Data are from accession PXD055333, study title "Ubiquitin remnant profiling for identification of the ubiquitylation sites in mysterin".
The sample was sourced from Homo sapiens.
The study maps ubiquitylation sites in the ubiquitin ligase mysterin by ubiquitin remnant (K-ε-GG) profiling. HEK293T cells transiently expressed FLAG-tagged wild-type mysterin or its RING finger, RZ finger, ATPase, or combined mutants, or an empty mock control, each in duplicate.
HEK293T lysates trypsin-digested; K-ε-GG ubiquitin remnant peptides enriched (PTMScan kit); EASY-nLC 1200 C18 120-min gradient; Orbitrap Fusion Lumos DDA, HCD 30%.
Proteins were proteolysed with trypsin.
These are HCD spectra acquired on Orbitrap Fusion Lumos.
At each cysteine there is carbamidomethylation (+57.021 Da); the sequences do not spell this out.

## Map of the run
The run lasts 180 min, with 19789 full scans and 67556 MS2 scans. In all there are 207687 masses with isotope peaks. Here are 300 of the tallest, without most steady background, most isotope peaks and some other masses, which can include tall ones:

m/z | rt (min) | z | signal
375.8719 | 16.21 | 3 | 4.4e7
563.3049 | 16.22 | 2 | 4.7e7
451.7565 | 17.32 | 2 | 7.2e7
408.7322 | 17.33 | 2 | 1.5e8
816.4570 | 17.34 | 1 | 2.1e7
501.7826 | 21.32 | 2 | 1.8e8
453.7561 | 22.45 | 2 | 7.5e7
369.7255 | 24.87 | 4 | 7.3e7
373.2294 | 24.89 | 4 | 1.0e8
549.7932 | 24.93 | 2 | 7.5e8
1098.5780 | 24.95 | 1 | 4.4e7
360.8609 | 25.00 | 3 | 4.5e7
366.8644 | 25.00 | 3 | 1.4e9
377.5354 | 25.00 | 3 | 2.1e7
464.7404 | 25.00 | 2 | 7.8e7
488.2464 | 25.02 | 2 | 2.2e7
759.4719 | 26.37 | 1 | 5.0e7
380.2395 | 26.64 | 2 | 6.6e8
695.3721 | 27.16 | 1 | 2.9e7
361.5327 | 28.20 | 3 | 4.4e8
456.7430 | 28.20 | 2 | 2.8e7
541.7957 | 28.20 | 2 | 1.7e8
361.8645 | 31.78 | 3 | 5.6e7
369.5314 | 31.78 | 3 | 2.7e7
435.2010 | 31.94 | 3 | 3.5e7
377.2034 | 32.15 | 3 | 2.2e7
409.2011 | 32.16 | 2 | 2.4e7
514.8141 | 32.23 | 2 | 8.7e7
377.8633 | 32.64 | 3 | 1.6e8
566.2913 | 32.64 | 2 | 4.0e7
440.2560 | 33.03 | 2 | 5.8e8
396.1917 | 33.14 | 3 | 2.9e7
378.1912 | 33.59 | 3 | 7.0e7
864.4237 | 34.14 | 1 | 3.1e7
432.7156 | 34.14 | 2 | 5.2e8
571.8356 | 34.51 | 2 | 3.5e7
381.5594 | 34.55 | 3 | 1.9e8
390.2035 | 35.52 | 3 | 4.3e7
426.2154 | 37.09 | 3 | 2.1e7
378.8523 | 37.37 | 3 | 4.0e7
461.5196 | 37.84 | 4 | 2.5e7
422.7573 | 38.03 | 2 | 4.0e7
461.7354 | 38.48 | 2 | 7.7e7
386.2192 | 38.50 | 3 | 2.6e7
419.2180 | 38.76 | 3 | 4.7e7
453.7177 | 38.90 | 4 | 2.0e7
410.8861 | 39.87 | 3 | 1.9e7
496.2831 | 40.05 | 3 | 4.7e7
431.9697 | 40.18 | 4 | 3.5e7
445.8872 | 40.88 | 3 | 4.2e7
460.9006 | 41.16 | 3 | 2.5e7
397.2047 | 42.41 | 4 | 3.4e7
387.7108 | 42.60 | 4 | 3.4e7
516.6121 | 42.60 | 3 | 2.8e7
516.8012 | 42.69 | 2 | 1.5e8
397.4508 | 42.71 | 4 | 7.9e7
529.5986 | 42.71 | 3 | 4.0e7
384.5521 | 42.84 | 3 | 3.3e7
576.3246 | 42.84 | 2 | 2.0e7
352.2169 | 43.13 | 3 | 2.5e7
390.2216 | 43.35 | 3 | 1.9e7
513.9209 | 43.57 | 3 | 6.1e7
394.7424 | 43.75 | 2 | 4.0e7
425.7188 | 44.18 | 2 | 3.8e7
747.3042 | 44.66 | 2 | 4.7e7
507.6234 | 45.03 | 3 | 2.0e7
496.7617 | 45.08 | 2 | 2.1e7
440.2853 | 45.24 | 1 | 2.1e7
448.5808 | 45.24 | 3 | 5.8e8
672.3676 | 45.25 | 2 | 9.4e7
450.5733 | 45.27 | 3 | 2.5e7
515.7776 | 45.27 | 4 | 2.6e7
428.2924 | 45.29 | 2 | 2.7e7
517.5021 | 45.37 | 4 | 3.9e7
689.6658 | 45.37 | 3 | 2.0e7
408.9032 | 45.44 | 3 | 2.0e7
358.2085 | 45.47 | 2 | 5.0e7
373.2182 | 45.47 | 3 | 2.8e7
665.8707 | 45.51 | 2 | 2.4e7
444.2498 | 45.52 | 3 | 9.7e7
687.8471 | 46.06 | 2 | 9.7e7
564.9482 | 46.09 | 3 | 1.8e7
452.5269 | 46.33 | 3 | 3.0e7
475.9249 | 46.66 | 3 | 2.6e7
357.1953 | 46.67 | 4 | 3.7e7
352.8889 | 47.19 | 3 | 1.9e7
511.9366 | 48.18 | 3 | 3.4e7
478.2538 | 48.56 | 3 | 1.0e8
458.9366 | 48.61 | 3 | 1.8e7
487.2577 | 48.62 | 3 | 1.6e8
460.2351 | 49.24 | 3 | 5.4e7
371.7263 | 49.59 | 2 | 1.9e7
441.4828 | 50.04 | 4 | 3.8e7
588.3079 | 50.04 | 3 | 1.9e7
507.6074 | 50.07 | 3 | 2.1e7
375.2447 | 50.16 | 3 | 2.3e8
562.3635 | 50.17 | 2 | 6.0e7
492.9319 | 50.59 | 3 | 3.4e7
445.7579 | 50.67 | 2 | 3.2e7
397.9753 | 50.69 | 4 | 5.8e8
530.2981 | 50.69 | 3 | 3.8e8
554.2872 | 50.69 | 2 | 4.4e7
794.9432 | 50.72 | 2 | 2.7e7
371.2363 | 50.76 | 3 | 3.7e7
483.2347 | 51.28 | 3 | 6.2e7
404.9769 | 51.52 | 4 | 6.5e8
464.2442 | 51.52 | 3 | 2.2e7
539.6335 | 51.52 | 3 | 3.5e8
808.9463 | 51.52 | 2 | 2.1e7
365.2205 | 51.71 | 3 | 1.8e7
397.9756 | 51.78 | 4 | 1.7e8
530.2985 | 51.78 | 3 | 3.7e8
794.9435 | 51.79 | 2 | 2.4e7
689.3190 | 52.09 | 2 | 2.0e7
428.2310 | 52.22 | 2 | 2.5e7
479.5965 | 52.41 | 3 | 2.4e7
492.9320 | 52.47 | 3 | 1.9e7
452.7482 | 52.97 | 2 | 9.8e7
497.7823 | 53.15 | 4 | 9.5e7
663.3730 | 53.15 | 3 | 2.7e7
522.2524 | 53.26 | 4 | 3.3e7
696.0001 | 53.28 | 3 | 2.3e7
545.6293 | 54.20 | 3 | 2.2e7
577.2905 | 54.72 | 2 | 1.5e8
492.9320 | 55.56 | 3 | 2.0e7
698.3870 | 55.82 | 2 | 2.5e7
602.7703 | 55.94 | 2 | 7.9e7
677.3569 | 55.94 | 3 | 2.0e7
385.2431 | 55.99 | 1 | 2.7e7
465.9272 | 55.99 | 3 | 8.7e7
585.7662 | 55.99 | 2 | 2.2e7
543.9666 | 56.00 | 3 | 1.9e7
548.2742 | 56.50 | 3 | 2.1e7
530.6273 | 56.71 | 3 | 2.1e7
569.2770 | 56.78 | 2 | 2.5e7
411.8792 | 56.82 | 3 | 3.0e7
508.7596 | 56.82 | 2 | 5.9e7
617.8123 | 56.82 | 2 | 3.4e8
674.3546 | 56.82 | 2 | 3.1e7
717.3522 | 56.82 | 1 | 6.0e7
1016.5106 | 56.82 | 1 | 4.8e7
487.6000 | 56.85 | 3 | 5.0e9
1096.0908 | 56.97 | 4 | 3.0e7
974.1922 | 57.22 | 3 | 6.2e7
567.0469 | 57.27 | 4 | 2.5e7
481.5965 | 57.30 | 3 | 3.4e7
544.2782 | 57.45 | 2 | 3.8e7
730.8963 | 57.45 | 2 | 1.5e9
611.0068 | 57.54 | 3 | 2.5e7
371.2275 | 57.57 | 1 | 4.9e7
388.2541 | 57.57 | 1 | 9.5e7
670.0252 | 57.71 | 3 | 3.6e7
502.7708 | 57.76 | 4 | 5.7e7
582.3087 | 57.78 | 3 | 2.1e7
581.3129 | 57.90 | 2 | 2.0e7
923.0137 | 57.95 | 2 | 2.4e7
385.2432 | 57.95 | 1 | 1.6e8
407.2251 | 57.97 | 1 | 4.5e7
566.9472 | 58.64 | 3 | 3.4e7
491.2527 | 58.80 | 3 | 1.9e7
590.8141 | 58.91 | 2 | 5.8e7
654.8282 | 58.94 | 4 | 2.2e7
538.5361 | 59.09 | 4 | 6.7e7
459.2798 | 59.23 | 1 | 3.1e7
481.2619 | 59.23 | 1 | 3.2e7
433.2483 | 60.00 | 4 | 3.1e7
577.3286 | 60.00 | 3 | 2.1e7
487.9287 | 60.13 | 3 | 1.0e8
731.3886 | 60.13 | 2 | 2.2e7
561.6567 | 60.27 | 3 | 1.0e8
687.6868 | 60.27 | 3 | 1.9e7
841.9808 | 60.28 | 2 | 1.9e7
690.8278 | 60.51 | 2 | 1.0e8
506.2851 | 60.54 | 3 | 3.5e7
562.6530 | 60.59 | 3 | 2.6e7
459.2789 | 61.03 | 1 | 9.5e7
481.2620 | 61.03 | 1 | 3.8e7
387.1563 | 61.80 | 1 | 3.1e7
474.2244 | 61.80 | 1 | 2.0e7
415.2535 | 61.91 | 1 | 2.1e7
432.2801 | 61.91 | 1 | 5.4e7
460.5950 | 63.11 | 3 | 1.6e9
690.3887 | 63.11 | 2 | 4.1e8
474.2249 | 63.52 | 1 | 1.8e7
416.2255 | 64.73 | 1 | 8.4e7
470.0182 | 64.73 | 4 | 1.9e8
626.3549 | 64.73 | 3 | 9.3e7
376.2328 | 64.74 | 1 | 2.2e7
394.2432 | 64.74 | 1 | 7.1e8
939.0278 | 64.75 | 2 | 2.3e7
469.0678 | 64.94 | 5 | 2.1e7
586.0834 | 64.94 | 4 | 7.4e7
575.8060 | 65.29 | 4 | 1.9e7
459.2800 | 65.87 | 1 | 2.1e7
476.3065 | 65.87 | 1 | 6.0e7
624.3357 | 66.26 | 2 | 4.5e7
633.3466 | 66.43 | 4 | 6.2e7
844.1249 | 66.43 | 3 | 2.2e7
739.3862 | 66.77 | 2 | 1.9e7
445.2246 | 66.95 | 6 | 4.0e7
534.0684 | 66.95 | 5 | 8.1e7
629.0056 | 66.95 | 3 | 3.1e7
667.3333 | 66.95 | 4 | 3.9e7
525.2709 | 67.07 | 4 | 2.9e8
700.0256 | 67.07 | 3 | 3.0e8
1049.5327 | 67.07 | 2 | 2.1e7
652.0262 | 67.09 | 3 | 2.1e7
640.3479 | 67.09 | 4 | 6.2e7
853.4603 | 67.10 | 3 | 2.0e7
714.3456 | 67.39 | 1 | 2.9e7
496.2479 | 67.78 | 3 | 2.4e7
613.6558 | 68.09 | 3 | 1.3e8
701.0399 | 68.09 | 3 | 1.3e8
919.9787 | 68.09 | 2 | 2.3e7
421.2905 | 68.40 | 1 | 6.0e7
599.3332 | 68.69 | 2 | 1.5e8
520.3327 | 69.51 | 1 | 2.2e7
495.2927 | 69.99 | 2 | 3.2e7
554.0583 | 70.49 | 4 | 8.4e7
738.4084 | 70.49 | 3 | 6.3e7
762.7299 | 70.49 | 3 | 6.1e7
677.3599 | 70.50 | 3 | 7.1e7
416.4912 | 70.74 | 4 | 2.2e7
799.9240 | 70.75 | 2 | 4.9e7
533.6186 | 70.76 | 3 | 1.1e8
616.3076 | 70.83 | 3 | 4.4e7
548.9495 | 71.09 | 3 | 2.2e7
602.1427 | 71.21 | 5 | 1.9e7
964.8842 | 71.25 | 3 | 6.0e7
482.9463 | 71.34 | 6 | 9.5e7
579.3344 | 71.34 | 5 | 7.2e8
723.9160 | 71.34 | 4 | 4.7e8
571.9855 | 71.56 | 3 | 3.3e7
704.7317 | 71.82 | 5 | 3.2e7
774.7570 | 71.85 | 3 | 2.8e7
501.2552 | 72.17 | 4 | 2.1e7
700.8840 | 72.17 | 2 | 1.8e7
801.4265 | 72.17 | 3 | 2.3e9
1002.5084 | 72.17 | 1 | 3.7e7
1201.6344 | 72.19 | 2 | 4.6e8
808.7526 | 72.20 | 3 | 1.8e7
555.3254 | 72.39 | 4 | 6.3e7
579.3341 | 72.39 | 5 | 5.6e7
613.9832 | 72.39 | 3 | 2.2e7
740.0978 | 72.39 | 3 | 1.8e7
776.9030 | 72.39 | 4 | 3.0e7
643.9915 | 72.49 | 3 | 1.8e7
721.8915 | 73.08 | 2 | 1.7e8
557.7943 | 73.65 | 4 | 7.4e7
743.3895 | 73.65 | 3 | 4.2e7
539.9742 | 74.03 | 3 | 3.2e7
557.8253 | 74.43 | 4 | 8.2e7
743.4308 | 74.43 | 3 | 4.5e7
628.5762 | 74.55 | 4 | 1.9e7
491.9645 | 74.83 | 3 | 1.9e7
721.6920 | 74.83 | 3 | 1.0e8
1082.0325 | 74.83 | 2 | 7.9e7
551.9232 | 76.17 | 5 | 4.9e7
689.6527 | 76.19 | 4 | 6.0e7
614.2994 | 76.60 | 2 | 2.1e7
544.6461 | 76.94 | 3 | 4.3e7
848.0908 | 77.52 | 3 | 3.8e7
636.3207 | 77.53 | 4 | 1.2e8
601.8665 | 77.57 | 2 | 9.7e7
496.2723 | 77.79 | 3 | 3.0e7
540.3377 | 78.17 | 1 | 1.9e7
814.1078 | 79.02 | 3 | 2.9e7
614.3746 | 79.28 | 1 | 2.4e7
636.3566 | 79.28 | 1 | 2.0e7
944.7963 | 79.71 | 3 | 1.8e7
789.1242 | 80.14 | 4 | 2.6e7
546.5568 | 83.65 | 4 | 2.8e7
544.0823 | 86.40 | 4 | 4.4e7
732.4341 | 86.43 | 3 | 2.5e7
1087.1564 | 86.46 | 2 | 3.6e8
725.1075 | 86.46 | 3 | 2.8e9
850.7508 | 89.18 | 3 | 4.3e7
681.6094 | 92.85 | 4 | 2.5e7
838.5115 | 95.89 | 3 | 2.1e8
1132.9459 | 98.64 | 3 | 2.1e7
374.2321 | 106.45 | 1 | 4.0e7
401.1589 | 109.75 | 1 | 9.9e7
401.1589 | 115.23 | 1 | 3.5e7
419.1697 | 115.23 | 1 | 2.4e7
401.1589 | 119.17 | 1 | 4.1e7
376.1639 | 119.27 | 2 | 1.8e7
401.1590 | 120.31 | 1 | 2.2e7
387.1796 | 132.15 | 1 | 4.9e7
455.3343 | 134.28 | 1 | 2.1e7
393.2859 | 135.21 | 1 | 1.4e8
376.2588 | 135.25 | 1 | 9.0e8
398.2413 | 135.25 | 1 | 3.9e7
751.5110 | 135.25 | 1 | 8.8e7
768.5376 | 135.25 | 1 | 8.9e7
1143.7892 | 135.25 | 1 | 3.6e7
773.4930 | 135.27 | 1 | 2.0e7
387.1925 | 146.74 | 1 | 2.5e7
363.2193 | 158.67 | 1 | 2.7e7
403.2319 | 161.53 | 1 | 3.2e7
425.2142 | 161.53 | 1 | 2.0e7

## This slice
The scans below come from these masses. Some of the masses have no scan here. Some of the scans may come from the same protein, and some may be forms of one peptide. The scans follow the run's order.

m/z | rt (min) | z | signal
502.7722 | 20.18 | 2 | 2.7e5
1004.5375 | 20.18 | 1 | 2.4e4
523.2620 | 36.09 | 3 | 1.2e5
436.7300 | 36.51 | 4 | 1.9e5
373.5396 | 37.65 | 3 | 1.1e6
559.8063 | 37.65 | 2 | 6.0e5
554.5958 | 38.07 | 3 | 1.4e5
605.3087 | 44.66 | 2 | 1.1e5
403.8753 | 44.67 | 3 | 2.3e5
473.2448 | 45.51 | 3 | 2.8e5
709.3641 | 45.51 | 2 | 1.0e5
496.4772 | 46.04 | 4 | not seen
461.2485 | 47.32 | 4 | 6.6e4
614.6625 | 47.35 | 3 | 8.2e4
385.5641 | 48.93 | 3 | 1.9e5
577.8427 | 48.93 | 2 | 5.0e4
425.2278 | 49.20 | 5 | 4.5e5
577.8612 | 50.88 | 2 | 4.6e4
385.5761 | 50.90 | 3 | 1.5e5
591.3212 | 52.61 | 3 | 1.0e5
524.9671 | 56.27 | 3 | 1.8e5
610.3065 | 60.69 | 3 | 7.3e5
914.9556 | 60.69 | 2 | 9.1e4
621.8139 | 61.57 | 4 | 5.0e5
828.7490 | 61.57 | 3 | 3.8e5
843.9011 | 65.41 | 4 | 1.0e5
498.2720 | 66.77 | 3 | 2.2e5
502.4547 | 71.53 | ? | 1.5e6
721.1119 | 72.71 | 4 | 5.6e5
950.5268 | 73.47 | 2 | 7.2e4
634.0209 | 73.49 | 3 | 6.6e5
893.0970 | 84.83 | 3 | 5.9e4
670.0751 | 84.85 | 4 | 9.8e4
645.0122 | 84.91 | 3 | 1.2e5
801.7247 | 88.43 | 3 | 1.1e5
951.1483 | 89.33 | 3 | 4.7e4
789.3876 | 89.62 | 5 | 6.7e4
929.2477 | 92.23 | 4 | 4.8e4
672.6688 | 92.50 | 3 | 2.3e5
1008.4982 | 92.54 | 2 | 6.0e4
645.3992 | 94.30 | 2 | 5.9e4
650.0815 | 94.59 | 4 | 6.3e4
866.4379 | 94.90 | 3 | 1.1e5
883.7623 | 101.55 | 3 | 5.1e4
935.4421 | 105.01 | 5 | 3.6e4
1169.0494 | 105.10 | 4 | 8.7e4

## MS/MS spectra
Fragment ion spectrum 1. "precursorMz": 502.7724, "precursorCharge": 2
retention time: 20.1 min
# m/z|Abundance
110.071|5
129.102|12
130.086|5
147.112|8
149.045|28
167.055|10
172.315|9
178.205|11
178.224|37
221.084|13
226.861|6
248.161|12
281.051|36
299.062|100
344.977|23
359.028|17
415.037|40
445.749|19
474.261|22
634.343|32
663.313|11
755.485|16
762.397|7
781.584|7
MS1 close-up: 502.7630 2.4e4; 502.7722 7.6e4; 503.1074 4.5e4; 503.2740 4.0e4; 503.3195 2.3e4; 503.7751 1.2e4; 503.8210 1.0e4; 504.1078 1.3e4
Proposed peptides: {"K[GG]QSEGLTK": "90%"}
From: B-cell receptor-associated protein 31 (BCAP31, P51572)
What each peak is: y1-H2O 129.102, y1-NH3 130.086, y1 147.112, y2 248.161, y6 634.343, y7 762.397

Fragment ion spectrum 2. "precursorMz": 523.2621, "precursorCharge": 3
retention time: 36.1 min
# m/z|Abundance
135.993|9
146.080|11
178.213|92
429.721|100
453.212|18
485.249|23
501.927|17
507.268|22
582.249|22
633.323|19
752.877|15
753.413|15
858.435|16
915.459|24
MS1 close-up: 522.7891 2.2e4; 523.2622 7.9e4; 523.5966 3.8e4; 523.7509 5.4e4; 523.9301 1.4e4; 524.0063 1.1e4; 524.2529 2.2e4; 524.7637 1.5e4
Proposed peptides: {"K[GG]QSEGLTKEYDR": "55%", "KQSEGLTK[GG]EYDR": "35%"}
From: B-cell receptor-associated protein 31 (BCAP31, P51572)
What each peak is (top candidate): b7++ 429.721, y3 453.212, b8-NH3++ 485.249, y4 582.249, b7 858.435

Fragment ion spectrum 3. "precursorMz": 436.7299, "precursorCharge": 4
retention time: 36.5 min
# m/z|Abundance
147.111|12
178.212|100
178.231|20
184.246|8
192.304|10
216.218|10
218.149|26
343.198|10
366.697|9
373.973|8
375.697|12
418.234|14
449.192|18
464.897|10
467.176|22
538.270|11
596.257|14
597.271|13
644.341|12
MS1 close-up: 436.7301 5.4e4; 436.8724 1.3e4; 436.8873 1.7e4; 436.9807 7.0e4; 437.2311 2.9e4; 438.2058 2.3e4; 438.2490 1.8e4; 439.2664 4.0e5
Proposed peptides: {"IQSQNDREK[GG]LAEAK": "90%"}
From: Leucine--tRNA ligase, cytoplasmic (LARS1, Q9P2J5)
What each peak is: y1 147.111, y2 218.149, y4 418.234, y10++ 644.341

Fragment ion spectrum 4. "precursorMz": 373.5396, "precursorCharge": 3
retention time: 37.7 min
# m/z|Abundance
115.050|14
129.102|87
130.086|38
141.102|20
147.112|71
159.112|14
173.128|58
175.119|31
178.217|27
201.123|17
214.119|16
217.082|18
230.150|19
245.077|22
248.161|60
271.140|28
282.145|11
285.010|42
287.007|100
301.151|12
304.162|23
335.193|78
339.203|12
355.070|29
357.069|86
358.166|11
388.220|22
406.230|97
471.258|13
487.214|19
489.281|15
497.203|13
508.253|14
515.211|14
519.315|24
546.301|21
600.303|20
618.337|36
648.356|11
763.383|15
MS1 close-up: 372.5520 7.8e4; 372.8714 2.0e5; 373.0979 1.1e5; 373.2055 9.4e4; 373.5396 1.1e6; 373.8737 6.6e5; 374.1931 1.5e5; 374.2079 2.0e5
Proposed peptides: {"LK[GG]DELASTK": "99%"}
From: B-cell receptor-associated protein 31 (BCAP31, P51572)
What each peak is: y1-H2O 129.102, y1-NH3 130.086, y1 147.112, y2-H2O 230.150, y2 248.161, y3 335.193, b2-NH3 339.203, y4-H2O 388.220, y4 406.230, b3 471.258, K[GG]DE internal 487.214, y5 519.315, b4 600.303, y6 648.356, y7 763.383

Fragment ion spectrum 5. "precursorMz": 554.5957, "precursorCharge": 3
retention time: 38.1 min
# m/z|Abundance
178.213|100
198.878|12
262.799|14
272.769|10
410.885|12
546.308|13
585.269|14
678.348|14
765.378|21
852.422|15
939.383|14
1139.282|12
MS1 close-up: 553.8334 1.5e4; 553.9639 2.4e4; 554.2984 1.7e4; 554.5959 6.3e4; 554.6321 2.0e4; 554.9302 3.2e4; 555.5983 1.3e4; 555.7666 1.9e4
Proposed peptides: {"HDISDK[GG]SSSDTSIR": "60%", "other": "40%"}
From: Kinesin-like protein KIF14 (KIF14, Q15058), if the peptide is right
What each peak is: y6 678.348, y7 765.378, y8 852.422

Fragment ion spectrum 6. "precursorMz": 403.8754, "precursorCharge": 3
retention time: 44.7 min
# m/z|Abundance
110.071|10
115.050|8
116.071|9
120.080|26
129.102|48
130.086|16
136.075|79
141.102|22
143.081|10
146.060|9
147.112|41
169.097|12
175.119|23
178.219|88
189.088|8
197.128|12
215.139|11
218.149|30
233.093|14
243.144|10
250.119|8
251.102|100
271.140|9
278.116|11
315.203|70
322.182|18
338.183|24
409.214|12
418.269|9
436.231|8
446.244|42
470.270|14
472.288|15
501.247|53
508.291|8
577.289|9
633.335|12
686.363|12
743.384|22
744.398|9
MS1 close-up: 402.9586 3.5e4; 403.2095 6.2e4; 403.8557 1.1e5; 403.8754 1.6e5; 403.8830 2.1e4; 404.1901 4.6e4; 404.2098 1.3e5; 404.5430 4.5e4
Proposed peptides: {"LK[GG]NYMMPAK": "99%"}
From: Leucine--tRNA ligase, cytoplasmic (LARS1, Q9P2J5)
What each peak is: y1-H2O 129.102, y1-NH3 130.086, imm. Y 136.075, y1 147.112, y2 218.149, y3 315.203, y4 446.244, b3 470.270, y5 577.289, b4 633.335

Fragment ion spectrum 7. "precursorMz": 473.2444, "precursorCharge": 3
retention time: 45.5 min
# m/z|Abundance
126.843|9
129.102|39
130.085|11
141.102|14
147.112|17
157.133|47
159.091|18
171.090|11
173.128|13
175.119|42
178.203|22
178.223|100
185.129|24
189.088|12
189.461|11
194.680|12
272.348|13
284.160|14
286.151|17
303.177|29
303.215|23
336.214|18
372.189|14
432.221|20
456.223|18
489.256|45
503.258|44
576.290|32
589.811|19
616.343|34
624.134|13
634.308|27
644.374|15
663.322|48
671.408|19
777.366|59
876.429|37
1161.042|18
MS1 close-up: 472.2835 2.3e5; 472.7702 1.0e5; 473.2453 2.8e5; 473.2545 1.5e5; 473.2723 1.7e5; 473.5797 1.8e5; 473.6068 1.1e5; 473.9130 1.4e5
Proposed peptides: {"LADK[GG]VNSSWQR": "99%"}
From: Pyridoxal phosphate homeostasis protein (PLPBP, O94903)
What each peak is: a2 157.133, imm. W 159.091, y1 175.119, b2 185.129, y2-NH3 286.151, y2 303.177, y3 489.256, y4 576.290, y5 663.322, y6 777.366, y7 876.429

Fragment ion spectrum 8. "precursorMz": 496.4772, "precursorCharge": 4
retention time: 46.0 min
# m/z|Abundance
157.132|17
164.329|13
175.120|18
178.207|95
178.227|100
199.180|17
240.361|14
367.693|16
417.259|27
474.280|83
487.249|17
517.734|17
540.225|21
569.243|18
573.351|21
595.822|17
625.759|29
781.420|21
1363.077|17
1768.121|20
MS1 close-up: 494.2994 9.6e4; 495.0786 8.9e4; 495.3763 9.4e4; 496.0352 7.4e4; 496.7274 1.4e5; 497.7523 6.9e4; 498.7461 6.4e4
Proposed peptides: {"FDHHCPWVGNCVGK[GG]R": "90%"}
From: Palmitoyltransferase ZDHHC9 (ZDHHC9, Q9Y397) (or a close relative)
What each peak is: y1 175.120, y2 417.259, y3 474.280, b8++ 540.225, y4 573.351, b10++ 625.759

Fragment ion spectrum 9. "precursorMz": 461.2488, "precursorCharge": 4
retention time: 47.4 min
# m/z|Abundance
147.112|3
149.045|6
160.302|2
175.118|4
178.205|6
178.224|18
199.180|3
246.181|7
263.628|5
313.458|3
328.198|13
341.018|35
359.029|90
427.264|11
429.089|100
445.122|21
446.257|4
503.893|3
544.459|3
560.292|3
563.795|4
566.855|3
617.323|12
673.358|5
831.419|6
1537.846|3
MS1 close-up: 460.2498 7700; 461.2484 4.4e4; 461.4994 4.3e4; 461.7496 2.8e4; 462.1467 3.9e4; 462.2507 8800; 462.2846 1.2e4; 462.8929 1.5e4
Proposed peptides: {"KGAAVDGGK[GG]LDVGNAEVK": "90%"}
From: B-cell receptor-associated protein 31 (BCAP31, P51572)
What each peak is: y1 147.112, y2 246.181, b4 328.198, b5 427.264, y4 446.257, b11++ 563.795, y6 617.323, y8 831.419

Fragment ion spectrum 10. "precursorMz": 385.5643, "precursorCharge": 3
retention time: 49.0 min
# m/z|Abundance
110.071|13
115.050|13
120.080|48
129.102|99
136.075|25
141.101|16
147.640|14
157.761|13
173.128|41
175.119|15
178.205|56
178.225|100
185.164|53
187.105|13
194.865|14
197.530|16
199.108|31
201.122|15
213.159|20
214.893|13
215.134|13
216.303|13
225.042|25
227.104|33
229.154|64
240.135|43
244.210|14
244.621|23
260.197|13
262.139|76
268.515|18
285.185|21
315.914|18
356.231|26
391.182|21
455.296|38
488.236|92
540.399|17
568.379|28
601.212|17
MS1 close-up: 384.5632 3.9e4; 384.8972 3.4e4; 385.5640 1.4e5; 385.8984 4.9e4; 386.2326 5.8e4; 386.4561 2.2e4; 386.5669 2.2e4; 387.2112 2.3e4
Proposed peptides: {"VLK[GG]LVPEKD": "99%"}
From: Eukaryotic peptide chain release factor GTP-binding subunit ERF3A (GSPT1, P15170) (or a close relative)
What each peak is: a2 185.164, b2 213.159, y4++ 244.621, y2 262.139, y3 391.182, b3 455.296, y4 488.236, b4 568.379

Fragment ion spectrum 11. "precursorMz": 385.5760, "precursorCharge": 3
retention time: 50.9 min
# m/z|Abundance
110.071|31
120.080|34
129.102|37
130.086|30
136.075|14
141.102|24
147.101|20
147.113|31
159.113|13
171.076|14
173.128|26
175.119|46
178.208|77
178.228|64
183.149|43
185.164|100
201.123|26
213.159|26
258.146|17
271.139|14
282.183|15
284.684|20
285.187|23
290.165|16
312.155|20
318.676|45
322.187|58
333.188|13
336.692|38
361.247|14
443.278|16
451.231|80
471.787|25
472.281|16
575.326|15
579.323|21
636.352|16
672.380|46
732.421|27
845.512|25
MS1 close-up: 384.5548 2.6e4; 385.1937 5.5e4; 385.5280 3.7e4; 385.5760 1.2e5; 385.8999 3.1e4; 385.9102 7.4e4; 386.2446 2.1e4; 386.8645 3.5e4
Proposed peptides: {"LVPLK[GG]ETIK": "99%"}
From: ATP synthase F(1) complex subunit beta, mitochondrial (ATP5F1B, P06576)
What each peak is: y1-H2O 129.102, y1-NH3 130.086, y1 147.113, a2 185.164, b2 213.159, y3 361.247, y7++ 471.787, y4-H2O 472.281, y5 732.421, y6 845.512

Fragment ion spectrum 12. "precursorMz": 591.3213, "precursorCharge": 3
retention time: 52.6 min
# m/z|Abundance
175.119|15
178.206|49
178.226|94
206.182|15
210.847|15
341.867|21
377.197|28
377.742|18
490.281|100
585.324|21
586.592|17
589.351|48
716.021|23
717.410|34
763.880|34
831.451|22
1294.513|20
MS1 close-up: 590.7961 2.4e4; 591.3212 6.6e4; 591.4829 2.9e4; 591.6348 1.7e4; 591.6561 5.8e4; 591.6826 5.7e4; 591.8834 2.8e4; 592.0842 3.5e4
Proposed peptides: {"QKLEK[GG]AENQVLAMR": "50%", "QK[GG]LEKAENQVLAMR": "40%"}
From: B-cell receptor-associated protein 31 (BCAP31, P51572)
What each peak is (top candidate): y1 175.119, y3 377.197, y4 490.281, precursor-H2O+++ 585.324, y5 589.351, y6 717.410, y7 831.451

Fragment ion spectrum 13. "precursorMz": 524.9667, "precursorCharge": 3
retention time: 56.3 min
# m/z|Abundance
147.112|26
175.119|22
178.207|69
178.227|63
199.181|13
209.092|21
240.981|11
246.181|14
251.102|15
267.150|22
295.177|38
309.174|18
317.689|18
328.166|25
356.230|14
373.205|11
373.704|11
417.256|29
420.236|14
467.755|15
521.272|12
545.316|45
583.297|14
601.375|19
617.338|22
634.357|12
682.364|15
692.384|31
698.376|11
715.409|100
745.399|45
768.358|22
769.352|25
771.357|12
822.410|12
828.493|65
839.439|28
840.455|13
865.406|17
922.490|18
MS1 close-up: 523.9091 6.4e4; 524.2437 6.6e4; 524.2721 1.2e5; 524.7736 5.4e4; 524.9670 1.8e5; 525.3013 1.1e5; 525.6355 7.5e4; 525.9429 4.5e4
Proposed peptides: {"IK[GG]NFQINNQIVK": "99%"}
From: Palmitoyltransferase ZDHHC9 (ZDHHC9, Q9Y397)
What each peak is: y1 147.112, y2 246.181, b4++ 309.174, b2 356.230, b5++ 373.205, b4 617.338, y6-NH3 698.376, y6 715.409, b5 745.399, y7 828.493

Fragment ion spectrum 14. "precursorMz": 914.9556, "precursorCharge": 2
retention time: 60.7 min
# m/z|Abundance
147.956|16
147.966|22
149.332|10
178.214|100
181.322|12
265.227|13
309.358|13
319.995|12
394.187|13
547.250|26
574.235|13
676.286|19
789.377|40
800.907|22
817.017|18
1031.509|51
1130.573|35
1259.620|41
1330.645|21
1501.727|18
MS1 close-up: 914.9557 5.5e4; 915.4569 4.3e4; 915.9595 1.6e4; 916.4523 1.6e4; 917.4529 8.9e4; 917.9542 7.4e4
Proposed peptides: {"LDVGNAEVK[GG]LEEENR": "99%"}
From: B-cell receptor-associated protein 31 (BCAP31, P51572)
What each peak is: y4 547.250, y5 676.286, y6 789.377, y13++ 800.907, y7 1031.509, y8 1130.573, y9 1259.620, y10 1330.645, y12 1501.727

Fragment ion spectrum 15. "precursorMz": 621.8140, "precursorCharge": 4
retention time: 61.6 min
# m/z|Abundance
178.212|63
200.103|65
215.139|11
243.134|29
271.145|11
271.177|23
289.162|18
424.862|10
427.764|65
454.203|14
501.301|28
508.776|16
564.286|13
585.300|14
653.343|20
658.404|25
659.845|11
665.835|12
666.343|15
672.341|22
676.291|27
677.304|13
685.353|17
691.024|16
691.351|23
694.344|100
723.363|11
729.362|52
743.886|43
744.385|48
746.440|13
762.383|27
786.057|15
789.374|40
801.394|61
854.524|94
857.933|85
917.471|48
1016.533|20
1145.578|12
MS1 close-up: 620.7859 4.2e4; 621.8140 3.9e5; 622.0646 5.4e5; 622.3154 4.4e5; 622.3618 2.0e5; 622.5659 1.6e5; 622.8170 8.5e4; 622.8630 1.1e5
Proposed peptides: {"GAAVDGGK[GG]LDVGNAEVKLEEENR": "99%"}
From: B-cell receptor-associated protein 31 (BCAP31, P51572)
What each peak is: b3 200.103, LE-CO internal 215.139, LE internal 243.134, y2 289.162, y8++ 508.776, y9-H2O++ 564.286, y11++ 665.835, y5 676.291, y18+++ 691.024, y12++ 694.344, y19+++ 729.362, y13++ 743.886, y13++ iso1 744.385, y20+++ 762.383, y21+++ 786.057, y6 789.374, y14++ 801.394, y15++ 857.933, y7 917.471, y8 1016.533, y9 1145.578

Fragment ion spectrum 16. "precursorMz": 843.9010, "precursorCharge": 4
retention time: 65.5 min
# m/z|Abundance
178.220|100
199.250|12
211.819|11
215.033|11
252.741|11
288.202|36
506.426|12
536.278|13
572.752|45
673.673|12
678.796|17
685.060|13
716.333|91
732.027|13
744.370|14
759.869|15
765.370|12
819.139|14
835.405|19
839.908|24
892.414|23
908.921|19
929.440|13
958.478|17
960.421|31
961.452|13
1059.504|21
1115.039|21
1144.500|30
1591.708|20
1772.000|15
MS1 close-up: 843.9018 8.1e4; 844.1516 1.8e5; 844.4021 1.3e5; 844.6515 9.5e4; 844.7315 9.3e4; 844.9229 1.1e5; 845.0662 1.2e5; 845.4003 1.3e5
Proposed peptides: {"TPSSDVLVFDYTKHPSK[GG]PDPSGECNPDLR": "30%", "TPSSDVLVFDYTK[GG]HPSKPDPSGECNPDLR": "30%", "other": "40%"}
From: Histone-binding protein RBBP4 (RBBP4, Q09028), if the peptide is right
What each peak is (top candidate): y2 288.202, y10++ 572.752, y12++ 678.796, b15-H2O++ 835.405, y23+++ 929.440, y8 960.421, b19++ 1115.039, y10 1144.500

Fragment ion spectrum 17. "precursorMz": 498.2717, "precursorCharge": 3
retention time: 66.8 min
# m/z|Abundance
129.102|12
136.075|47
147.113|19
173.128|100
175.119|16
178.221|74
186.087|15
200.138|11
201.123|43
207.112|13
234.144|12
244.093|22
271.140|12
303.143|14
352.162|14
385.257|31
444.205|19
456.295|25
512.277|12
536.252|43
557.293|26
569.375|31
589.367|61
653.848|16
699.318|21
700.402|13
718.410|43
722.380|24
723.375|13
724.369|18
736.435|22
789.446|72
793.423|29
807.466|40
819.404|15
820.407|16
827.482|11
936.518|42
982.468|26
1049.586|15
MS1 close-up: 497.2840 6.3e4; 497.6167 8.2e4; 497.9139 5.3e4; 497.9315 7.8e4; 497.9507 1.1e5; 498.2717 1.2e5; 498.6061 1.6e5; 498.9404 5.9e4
Proposed peptides: {"SLENIFAESK[GG]IK": "99%"}
From: Kinesin-like protein KIF14 (KIF14, Q15058)
What each peak is: y1-H2O 129.102, y1 147.113, a2 173.128, b2 201.123, EN internal 244.093, b4 444.205, b5 557.293, y4 589.367, y5-H2O 700.402, y5 718.410, y6 789.446, y7 936.518

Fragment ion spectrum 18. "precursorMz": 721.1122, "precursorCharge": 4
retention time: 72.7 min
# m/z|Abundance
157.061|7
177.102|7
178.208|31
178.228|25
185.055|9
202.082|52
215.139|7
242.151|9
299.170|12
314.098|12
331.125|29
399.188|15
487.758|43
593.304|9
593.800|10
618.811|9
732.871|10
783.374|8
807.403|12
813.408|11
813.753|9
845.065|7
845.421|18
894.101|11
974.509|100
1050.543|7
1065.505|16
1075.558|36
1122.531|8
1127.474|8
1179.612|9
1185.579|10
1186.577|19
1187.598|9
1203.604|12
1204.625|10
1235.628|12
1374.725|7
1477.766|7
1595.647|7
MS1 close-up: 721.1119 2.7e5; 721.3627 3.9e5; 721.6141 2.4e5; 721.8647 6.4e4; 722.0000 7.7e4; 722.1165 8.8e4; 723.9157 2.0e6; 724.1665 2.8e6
Proposed peptides: {"SNELGDVGVHCVLQGLQTPSCK[GG]IQK": "70%", "SNELGDVGVHCVLQGLQTPSCKIQK[GG]": "20%"}
From: Ribonuclease inhibitor (RNH1, P13489)
What each peak is (top candidate): b2-NH3 185.055, b2 202.082, LQ internal 242.151, LQG internal 299.170, b3-NH3 314.098, b3 331.125, y7++ 487.758, y9-H2O++ 593.304, y9-NH3++ 593.800, b15++ 783.374, y21+++ 813.408, y7 974.509, y8 1075.558, y9 1203.604

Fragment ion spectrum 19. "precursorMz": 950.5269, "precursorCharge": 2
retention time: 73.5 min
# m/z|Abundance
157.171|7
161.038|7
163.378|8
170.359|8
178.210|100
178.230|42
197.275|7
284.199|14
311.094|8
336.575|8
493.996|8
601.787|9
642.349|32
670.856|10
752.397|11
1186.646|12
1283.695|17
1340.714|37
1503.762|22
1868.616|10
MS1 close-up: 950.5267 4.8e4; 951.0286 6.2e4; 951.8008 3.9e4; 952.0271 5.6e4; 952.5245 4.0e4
Proposed peptides: {"GILLYGPPGCGK[GG]TLLAR": "90%"}
From: Vesicle-fusing ATPase (NSF, P46459)
What each peak is: b3 284.199, y11++ 642.349, y12++ 670.856, y13++ 752.397, y10 1186.646, y11 1283.695, y12 1340.714, y13 1503.762

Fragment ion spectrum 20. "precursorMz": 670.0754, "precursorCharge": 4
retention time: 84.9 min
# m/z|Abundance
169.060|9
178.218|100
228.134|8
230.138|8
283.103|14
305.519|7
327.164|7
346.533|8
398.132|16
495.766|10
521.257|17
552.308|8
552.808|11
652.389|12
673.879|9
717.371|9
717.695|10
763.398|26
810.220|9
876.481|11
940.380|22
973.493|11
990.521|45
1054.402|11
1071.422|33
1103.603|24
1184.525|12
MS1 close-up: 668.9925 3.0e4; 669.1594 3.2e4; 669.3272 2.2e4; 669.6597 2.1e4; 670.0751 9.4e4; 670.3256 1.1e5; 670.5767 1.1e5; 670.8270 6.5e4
Proposed peptides: {"EGNDLYHEMIESGVINLK[GG]DATSK": "90%"}
From: ATP synthase F(1) complex subunit beta, mitochondrial (ATP5F1B, P06576)
What each peak is: b2-H2O 169.060, IN internal 228.134, b3-H2O 283.103, b4-H2O 398.132, y8++ 495.766, y5 521.257, y9++ 552.308, y9++ iso1 552.808, y6 763.398, y7 876.481, b8-H2O 940.380, y8-NH3 973.493, y8 990.521, b9-H2O 1071.422, y9 1103.603

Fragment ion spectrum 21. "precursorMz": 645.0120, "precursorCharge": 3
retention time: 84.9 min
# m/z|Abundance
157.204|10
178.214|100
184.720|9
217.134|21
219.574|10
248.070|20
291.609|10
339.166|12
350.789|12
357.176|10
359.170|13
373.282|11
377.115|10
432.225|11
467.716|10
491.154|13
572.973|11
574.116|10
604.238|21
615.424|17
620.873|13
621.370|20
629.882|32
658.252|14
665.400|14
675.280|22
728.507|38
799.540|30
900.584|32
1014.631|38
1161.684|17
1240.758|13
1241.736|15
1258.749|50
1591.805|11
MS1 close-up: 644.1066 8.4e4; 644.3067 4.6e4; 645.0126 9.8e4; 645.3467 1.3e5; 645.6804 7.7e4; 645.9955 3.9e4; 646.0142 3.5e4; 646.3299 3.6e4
Proposed peptides: {"SCENLAPFNTALK[GG]LLK": "99%"}
From: Aminoacyl tRNA synthase complex-interacting multifunctional protein 2 (AIMP2, Q13155)
What each peak is: b2 248.070, ENL-H2O internal 339.166, ENL internal 357.176, PFN internal 359.170, y3 373.282, b3 377.115, b4 491.154, b5 604.238, y4 615.424, y10-H2O++ 620.873, y10-NH3++ 621.370, y10++ 629.882, b6-NH3 658.252, y11++ 665.400, b6 675.280, y5 728.507, y6 799.540, y7 900.584, y8 1014.631, y9 1161.684, y10-H2O 1240.758, y10-NH3 1241.736, y10 1258.749

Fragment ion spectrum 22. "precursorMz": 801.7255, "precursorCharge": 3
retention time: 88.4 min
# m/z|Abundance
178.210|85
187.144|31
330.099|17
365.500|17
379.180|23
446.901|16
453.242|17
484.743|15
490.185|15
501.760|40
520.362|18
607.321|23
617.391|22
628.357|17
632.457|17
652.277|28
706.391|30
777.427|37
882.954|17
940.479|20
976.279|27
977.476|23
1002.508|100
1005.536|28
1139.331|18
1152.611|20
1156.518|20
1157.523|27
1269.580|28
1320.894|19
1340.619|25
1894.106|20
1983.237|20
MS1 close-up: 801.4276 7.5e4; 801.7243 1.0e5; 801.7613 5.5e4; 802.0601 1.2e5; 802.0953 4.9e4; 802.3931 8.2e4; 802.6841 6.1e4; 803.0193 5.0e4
Proposed peptides: {"STGNFLTLTQAIDK[GG]FSADGM[Oxidation]R": "90%"}
From: Leucine--tRNA ligase, cytoplasmic (LARS1, Q9P2J5)
What each peak is: y3 379.180, b5-NH3 490.185, y6 652.277, y16-NH3++ 940.479, y9 1156.518, y9 iso1 1157.523, y10 1269.580, y11 1340.619

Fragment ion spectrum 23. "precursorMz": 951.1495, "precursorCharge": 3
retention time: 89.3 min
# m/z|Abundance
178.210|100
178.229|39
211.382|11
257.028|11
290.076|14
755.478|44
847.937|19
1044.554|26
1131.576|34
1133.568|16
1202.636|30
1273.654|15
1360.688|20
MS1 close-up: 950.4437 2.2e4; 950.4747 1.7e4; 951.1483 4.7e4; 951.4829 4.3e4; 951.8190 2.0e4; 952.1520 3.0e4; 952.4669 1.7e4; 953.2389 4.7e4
Proposed peptides: {"LEK[GG]LQLEYCSLSAASCEPLASVLR": "90%"}
From: Ribonuclease inhibitor (RNH1, P13489)
What each peak is: y7 755.478, y9 1044.554, y10 1131.576, y11 1202.636, y12 1273.654, y13 1360.688

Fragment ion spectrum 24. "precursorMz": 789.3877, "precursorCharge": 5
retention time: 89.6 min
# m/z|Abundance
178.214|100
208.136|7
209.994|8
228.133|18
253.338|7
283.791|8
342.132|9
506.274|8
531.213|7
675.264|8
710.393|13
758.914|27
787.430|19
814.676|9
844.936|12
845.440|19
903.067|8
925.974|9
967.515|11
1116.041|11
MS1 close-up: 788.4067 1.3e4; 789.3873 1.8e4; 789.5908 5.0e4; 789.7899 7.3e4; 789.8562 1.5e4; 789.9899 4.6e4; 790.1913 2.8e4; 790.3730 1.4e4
Proposed peptides: {"LNVWDLSK[GG]IGEEQSPEDAEDGPPELLFIHGGHTAK": "60%", "other": "40%"}
From: Histone-binding protein RBBP4 (RBBP4, Q09028), if the peptide is right
What each peak is: b2 228.133, y14+++ 506.274, y13++ 710.393, y14++ 758.914, y15++ 787.430, y16++ 844.936, y16++ iso1 845.440, y9 967.515

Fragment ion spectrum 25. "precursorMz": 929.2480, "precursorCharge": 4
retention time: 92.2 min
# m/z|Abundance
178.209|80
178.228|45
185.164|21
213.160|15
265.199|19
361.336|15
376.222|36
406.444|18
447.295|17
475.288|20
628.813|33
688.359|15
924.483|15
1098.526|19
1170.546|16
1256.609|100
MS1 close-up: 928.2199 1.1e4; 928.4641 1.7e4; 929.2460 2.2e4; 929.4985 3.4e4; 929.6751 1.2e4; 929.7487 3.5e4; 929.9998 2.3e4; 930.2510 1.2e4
Proposed peptides: {"VIYVLPMLTIKEDK[GG]GTGVVTSVPSDSPDDIAALR": "30%", "VIYVLPMLTIK[GG]EDKGTGVVTSVPSDSPDDIAALR": "30%", "other": "40%"}
From: Leucine--tRNA ligase, cytoplasmic (LARS1, Q9P2J5), if the peptide is right
What each peak is (top candidate): a2 185.164, b2 213.160, b3 376.222, a4 447.295, b4 475.288, y12++ 628.813, y12 1256.609

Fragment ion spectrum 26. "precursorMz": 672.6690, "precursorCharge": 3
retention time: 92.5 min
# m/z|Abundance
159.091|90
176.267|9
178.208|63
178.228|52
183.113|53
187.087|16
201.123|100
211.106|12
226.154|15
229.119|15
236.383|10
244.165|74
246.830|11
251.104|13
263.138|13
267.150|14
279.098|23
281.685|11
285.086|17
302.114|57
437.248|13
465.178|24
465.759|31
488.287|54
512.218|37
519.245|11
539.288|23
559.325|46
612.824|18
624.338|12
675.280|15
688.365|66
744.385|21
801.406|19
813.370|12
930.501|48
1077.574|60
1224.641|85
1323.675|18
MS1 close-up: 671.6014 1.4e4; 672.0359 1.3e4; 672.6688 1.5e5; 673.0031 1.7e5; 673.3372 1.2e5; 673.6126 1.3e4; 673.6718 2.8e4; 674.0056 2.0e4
Proposed peptides: {"EVWDYVFFK[GG]EAPFPK": "99%"}
From: Leucine--tRNA ligase, cytoplasmic (LARS1, Q9P2J5)
What each peak is: imm. W 159.091, a2 201.123, b2-H2O 211.106, y2-H2O 226.154, b2 229.119, y2 244.165, DY-CO internal 251.104, YV internal 263.138, DY internal 279.098, WD internal 302.114, WDY internal 465.178, y7++ 465.759, y4 488.287, b4-H2O 512.218, y8++ 539.288, y5 559.325, y9++ 612.824, b5-H2O 675.280, y6 688.365, y12++ 801.406, y7 930.501, y8 1077.574, y9 1224.641

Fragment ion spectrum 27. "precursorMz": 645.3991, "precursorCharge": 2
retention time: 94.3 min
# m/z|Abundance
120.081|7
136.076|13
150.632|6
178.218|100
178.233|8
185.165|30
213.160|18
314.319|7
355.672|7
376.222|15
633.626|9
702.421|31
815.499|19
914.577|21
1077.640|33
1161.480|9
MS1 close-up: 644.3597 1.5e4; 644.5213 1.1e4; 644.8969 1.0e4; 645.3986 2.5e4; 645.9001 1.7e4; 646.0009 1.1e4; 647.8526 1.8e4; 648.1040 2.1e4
Proposed peptides: {"VIYVLPMLTIK": "90%"}
From: Leucine--tRNA ligase, cytoplasmic (LARS1, Q9P2J5)
What each peak is: imm. Y 136.076, a2 185.165, b2 213.160, b3 376.222, y6 702.421, y7 815.499, y8 914.577, y9 1077.640

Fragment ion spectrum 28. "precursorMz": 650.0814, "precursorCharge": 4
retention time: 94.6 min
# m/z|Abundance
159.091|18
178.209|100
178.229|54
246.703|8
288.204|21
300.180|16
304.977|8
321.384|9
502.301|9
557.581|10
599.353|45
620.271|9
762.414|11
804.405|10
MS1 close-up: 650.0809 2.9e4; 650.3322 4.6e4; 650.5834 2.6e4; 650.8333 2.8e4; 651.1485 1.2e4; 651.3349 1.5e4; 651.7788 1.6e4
Proposed peptides: {"EK[GG]LDQLKQEFEFWYPVDLR": "30%", "EKLDQLK[GG]QEFEFWYPVDLR": "25%", "other": "45%"}
From: Leucine--tRNA ligase, cytoplasmic (LARS1, Q9P2J5), if the peptide is right
What each peak is (top candidate): imm. W 159.091, y2 288.204, y5++ 300.180, y4 502.301, y5 599.353, y6 762.414

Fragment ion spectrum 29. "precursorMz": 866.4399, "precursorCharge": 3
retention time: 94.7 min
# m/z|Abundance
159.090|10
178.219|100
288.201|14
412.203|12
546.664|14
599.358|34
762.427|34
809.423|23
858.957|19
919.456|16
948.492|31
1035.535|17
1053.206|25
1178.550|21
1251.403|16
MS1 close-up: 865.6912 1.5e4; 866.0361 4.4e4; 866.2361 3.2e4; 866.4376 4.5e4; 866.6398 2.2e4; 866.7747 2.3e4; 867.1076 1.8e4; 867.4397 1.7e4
Proposed peptides: {"EKLDQLK[GG]QEFEFWYPVDLR": "30%", "EK[GG]LDQLKQEFEFWYPVDLR": "30%", "other": "40%"}
From: Leucine--tRNA ligase, cytoplasmic (LARS1, Q9P2J5), if the peptide is right
What each peak is (top candidate): imm. W 159.090, y2 288.201, y5 599.358, y6 762.427, y7 948.492

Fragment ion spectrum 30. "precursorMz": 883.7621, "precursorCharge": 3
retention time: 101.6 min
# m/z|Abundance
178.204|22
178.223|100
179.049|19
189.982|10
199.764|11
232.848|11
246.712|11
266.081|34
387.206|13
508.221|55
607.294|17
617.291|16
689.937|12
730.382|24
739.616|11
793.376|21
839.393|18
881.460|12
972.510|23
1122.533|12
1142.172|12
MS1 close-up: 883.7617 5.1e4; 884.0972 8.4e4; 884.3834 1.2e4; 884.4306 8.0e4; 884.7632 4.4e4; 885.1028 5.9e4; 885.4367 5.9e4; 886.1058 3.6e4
Proposed peptides: {"LLCETLLEPGCQLESLWVK[GG]SC": "99%"}
From: Ribonuclease inhibitor (RNH1, P13489)
What each peak is: y1 179.049, y2 266.081, b3 387.206, y3 508.221, y4 607.294, b5 617.291, b6 730.382, y5 793.376, y13++ 839.393, b8 972.510, y8 1122.533

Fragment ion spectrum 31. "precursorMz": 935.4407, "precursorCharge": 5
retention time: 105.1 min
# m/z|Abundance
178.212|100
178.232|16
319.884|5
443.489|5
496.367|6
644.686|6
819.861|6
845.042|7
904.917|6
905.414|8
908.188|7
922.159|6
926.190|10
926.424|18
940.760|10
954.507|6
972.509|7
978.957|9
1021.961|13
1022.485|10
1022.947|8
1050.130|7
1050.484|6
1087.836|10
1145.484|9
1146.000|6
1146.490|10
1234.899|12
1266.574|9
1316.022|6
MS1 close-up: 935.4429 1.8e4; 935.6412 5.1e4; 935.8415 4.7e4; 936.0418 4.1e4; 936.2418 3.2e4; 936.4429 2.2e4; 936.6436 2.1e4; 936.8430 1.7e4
Proposed peptides: {"LLCETLLEPGCQLESLWVK[GG]SCSFTAACCSHFSSVLAQNR": "60%", "other": "40%"}
From: Ribonuclease inhibitor (RNH1, P13489), if the peptide is right
What each peak is: y16++ 904.917, y16++ iso1 905.414, b8-H2O 954.507, b8 972.509, y18++ 1021.961, y20++ 1145.484, y21++ 1266.574

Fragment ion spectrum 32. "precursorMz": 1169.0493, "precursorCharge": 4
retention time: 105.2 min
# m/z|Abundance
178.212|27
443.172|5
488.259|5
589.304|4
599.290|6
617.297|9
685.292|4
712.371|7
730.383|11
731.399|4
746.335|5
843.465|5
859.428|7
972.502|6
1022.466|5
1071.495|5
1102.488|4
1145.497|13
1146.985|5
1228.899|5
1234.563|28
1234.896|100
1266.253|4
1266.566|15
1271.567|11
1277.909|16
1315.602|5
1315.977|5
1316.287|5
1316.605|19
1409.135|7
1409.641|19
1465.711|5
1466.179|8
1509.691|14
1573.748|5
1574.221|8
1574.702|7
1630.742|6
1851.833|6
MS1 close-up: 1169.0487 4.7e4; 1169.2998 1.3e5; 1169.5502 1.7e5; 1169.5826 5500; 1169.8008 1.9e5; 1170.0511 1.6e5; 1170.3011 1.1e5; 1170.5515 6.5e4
Relative to scan 30, the neutral mass is about 2023.90 Da heavier. Recurring here: scan 30's b5, b6 and b8.
Proposed peptides: {"LLCETLLEPGCQLESLWVK[GG]SCSFTAACCSHFSSVLAQNR": "60%", "other": "40%"}
From: Ribonuclease inhibitor (RNH1, P13489), if the peptide is right
What each peak is: PGCQ internal 443.172, y4 488.259, a5 589.304, b5-H2O 599.290, b5 617.297, b6-H2O 712.371, b6 730.383, b7 843.465, b8 972.502, y20++ 1145.497, y31+++ 1234.563, y31+++ iso1 1234.896, y21++ 1266.566, y23++ 1409.135, y23++ iso1 1409.641

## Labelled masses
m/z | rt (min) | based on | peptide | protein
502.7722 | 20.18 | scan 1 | K[GG]QSEGLTK | BCAP31
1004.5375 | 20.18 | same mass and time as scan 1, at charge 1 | K[GG]QSEGLTK | BCAP31
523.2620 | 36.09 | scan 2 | K[GG]QSEGLTKEYDR (site uncertain) | BCAP31
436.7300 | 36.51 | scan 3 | IQSQNDREK[GG]LAEAK | LARS1
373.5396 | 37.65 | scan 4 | LK[GG]DELASTK | BCAP31
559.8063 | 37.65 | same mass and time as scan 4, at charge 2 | LK[GG]DELASTK | BCAP31
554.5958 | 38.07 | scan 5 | HDISDK[GG]SSSDTSIR (uncertain) | KIF14, if the peptide is right
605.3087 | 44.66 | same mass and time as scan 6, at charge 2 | LK[GG]NYMMPAK | LARS1
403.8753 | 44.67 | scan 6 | LK[GG]NYMMPAK | LARS1
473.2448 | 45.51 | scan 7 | LADK[GG]VNSSWQR | PLPBP
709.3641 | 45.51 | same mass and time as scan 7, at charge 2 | LADK[GG]VNSSWQR | PLPBP
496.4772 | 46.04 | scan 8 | FDHHCPWVGNCVGK[GG]R | ZDHHC9 (or a close relative)
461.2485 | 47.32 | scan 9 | KGAAVDGGK[GG]LDVGNAEVK | BCAP31
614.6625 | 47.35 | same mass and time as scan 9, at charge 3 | KGAAVDGGK[GG]LDVGNAEVK | BCAP31
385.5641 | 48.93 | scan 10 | VLK[GG]LVPEKD | GSPT1 (or a close relative)
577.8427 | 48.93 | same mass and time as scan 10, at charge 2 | VLK[GG]LVPEKD | GSPT1 (or a close relative)
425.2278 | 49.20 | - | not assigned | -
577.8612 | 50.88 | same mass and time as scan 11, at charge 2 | LVPLK[GG]ETIK | ATP5F1B
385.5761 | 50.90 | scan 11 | LVPLK[GG]ETIK | ATP5F1B
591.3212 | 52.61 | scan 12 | QKLEK[GG]AENQVLAMR (site uncertain) | BCAP31
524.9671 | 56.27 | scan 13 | IK[GG]NFQINNQIVK | ZDHHC9
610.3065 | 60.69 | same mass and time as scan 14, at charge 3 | LDVGNAEVK[GG]LEEENR | BCAP31
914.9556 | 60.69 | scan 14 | LDVGNAEVK[GG]LEEENR | BCAP31
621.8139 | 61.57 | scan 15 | GAAVDGGK[GG]LDVGNAEVKLEEENR | BCAP31
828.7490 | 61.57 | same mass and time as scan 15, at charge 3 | GAAVDGGK[GG]LDVGNAEVKLEEENR | BCAP31
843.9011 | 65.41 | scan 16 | TPSSDVLVFDYTKHPSK[GG]PDPSGECNPDLR (only a guess) | RBBP4, if the peptide is right
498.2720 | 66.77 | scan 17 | SLENIFAESK[GG]IK | KIF14
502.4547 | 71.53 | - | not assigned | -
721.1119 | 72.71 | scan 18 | SNELGDVGVHCVLQGLQTPSCK[GG]IQK (site uncertain) | RNH1
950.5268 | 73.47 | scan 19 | GILLYGPPGCGK[GG]TLLAR | NSF
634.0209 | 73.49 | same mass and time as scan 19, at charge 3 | GILLYGPPGCGK[GG]TLLAR | NSF
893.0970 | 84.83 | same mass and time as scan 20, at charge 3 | EGNDLYHEMIESGVINLK[GG]DATSK | ATP5F1B
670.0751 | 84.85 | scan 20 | EGNDLYHEMIESGVINLK[GG]DATSK | ATP5F1B
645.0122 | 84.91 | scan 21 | SCENLAPFNTALK[GG]LLK | AIMP2
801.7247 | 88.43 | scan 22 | STGNFLTLTQAIDK[GG]FSADGM[Oxidation]R | LARS1
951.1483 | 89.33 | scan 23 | LEK[GG]LQLEYCSLSAASCEPLASVLR | RNH1
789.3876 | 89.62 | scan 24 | LNVWDLSK[GG]IGEEQSPEDAEDGPPELLFIHGGHTAK (uncertain) | RBBP4, if the peptide is right
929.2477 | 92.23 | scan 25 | VIYVLPMLTIKEDK[GG]GTGVVTSVPSDSPDDIAALR (only a guess) | LARS1, if the peptide is right
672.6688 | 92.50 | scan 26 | EVWDYVFFK[GG]EAPFPK | LARS1
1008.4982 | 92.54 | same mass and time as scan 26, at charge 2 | EVWDYVFFK[GG]EAPFPK | LARS1
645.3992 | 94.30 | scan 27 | VIYVLPMLTIK | LARS1
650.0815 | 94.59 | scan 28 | EK[GG]LDQLKQEFEFWYPVDLR (only a guess) | LARS1, if the peptide is right
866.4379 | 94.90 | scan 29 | EKLDQLK[GG]QEFEFWYPVDLR (only a guess) | LARS1, if the peptide is right
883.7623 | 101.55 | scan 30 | LLCETLLEPGCQLESLWVK[GG]SC | RNH1
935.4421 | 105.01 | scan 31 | LLCETLLEPGCQLESLWVK[GG]SCSFTAACCSHFSSVLAQNR (uncertain) | RNH1, if the peptide is right
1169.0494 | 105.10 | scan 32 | LLCETLLEPGCQLESLWVK[GG]SCSFTAACCSHFSSVLAQNR (uncertain) | RNH1, if the peptide is right

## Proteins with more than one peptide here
- Scans 1, 2, 4, 9, 12, 14 and 15: 7 peptides of B-cell receptor-associated protein 31 (BCAP31, P51572). These scans cover residues 159-182 and 191-225 of its 246 residues.
- Scans 3, 6, 22, 26 and 27: 5 peptides of Leucine--tRNA ligase, cytoplasmic (LARS1, Q9P2J5). These scans cover residues 371-381, 451-464, 633-647, 720-740 and 913-921 of its 1176 residues. Scans 25, 28 and 29 may belong here too.
- Scans 8 and 13: 2 peptides of Palmitoyltransferase ZDHHC9 (ZDHHC9, Q9Y397). These scans cover residues 126-137 and 165-179 of its 364 residues. 1 of the peptides could also come from a close relative.
- Scans 11 and 20: 2 peptides of ATP synthase F(1) complex subunit beta, mitochondrial (ATP5F1B, P06576). These scans cover residues 242-264 and 481-489 of its 529 residues.
- Scans 18, 23 and 30: 3 peptides of Ribonuclease inhibitor (RNH1, P13489). These scans cover residues 65-89, 144-167 and 303-323 of its 461 residues. Scans 31 and 32 may belong here too.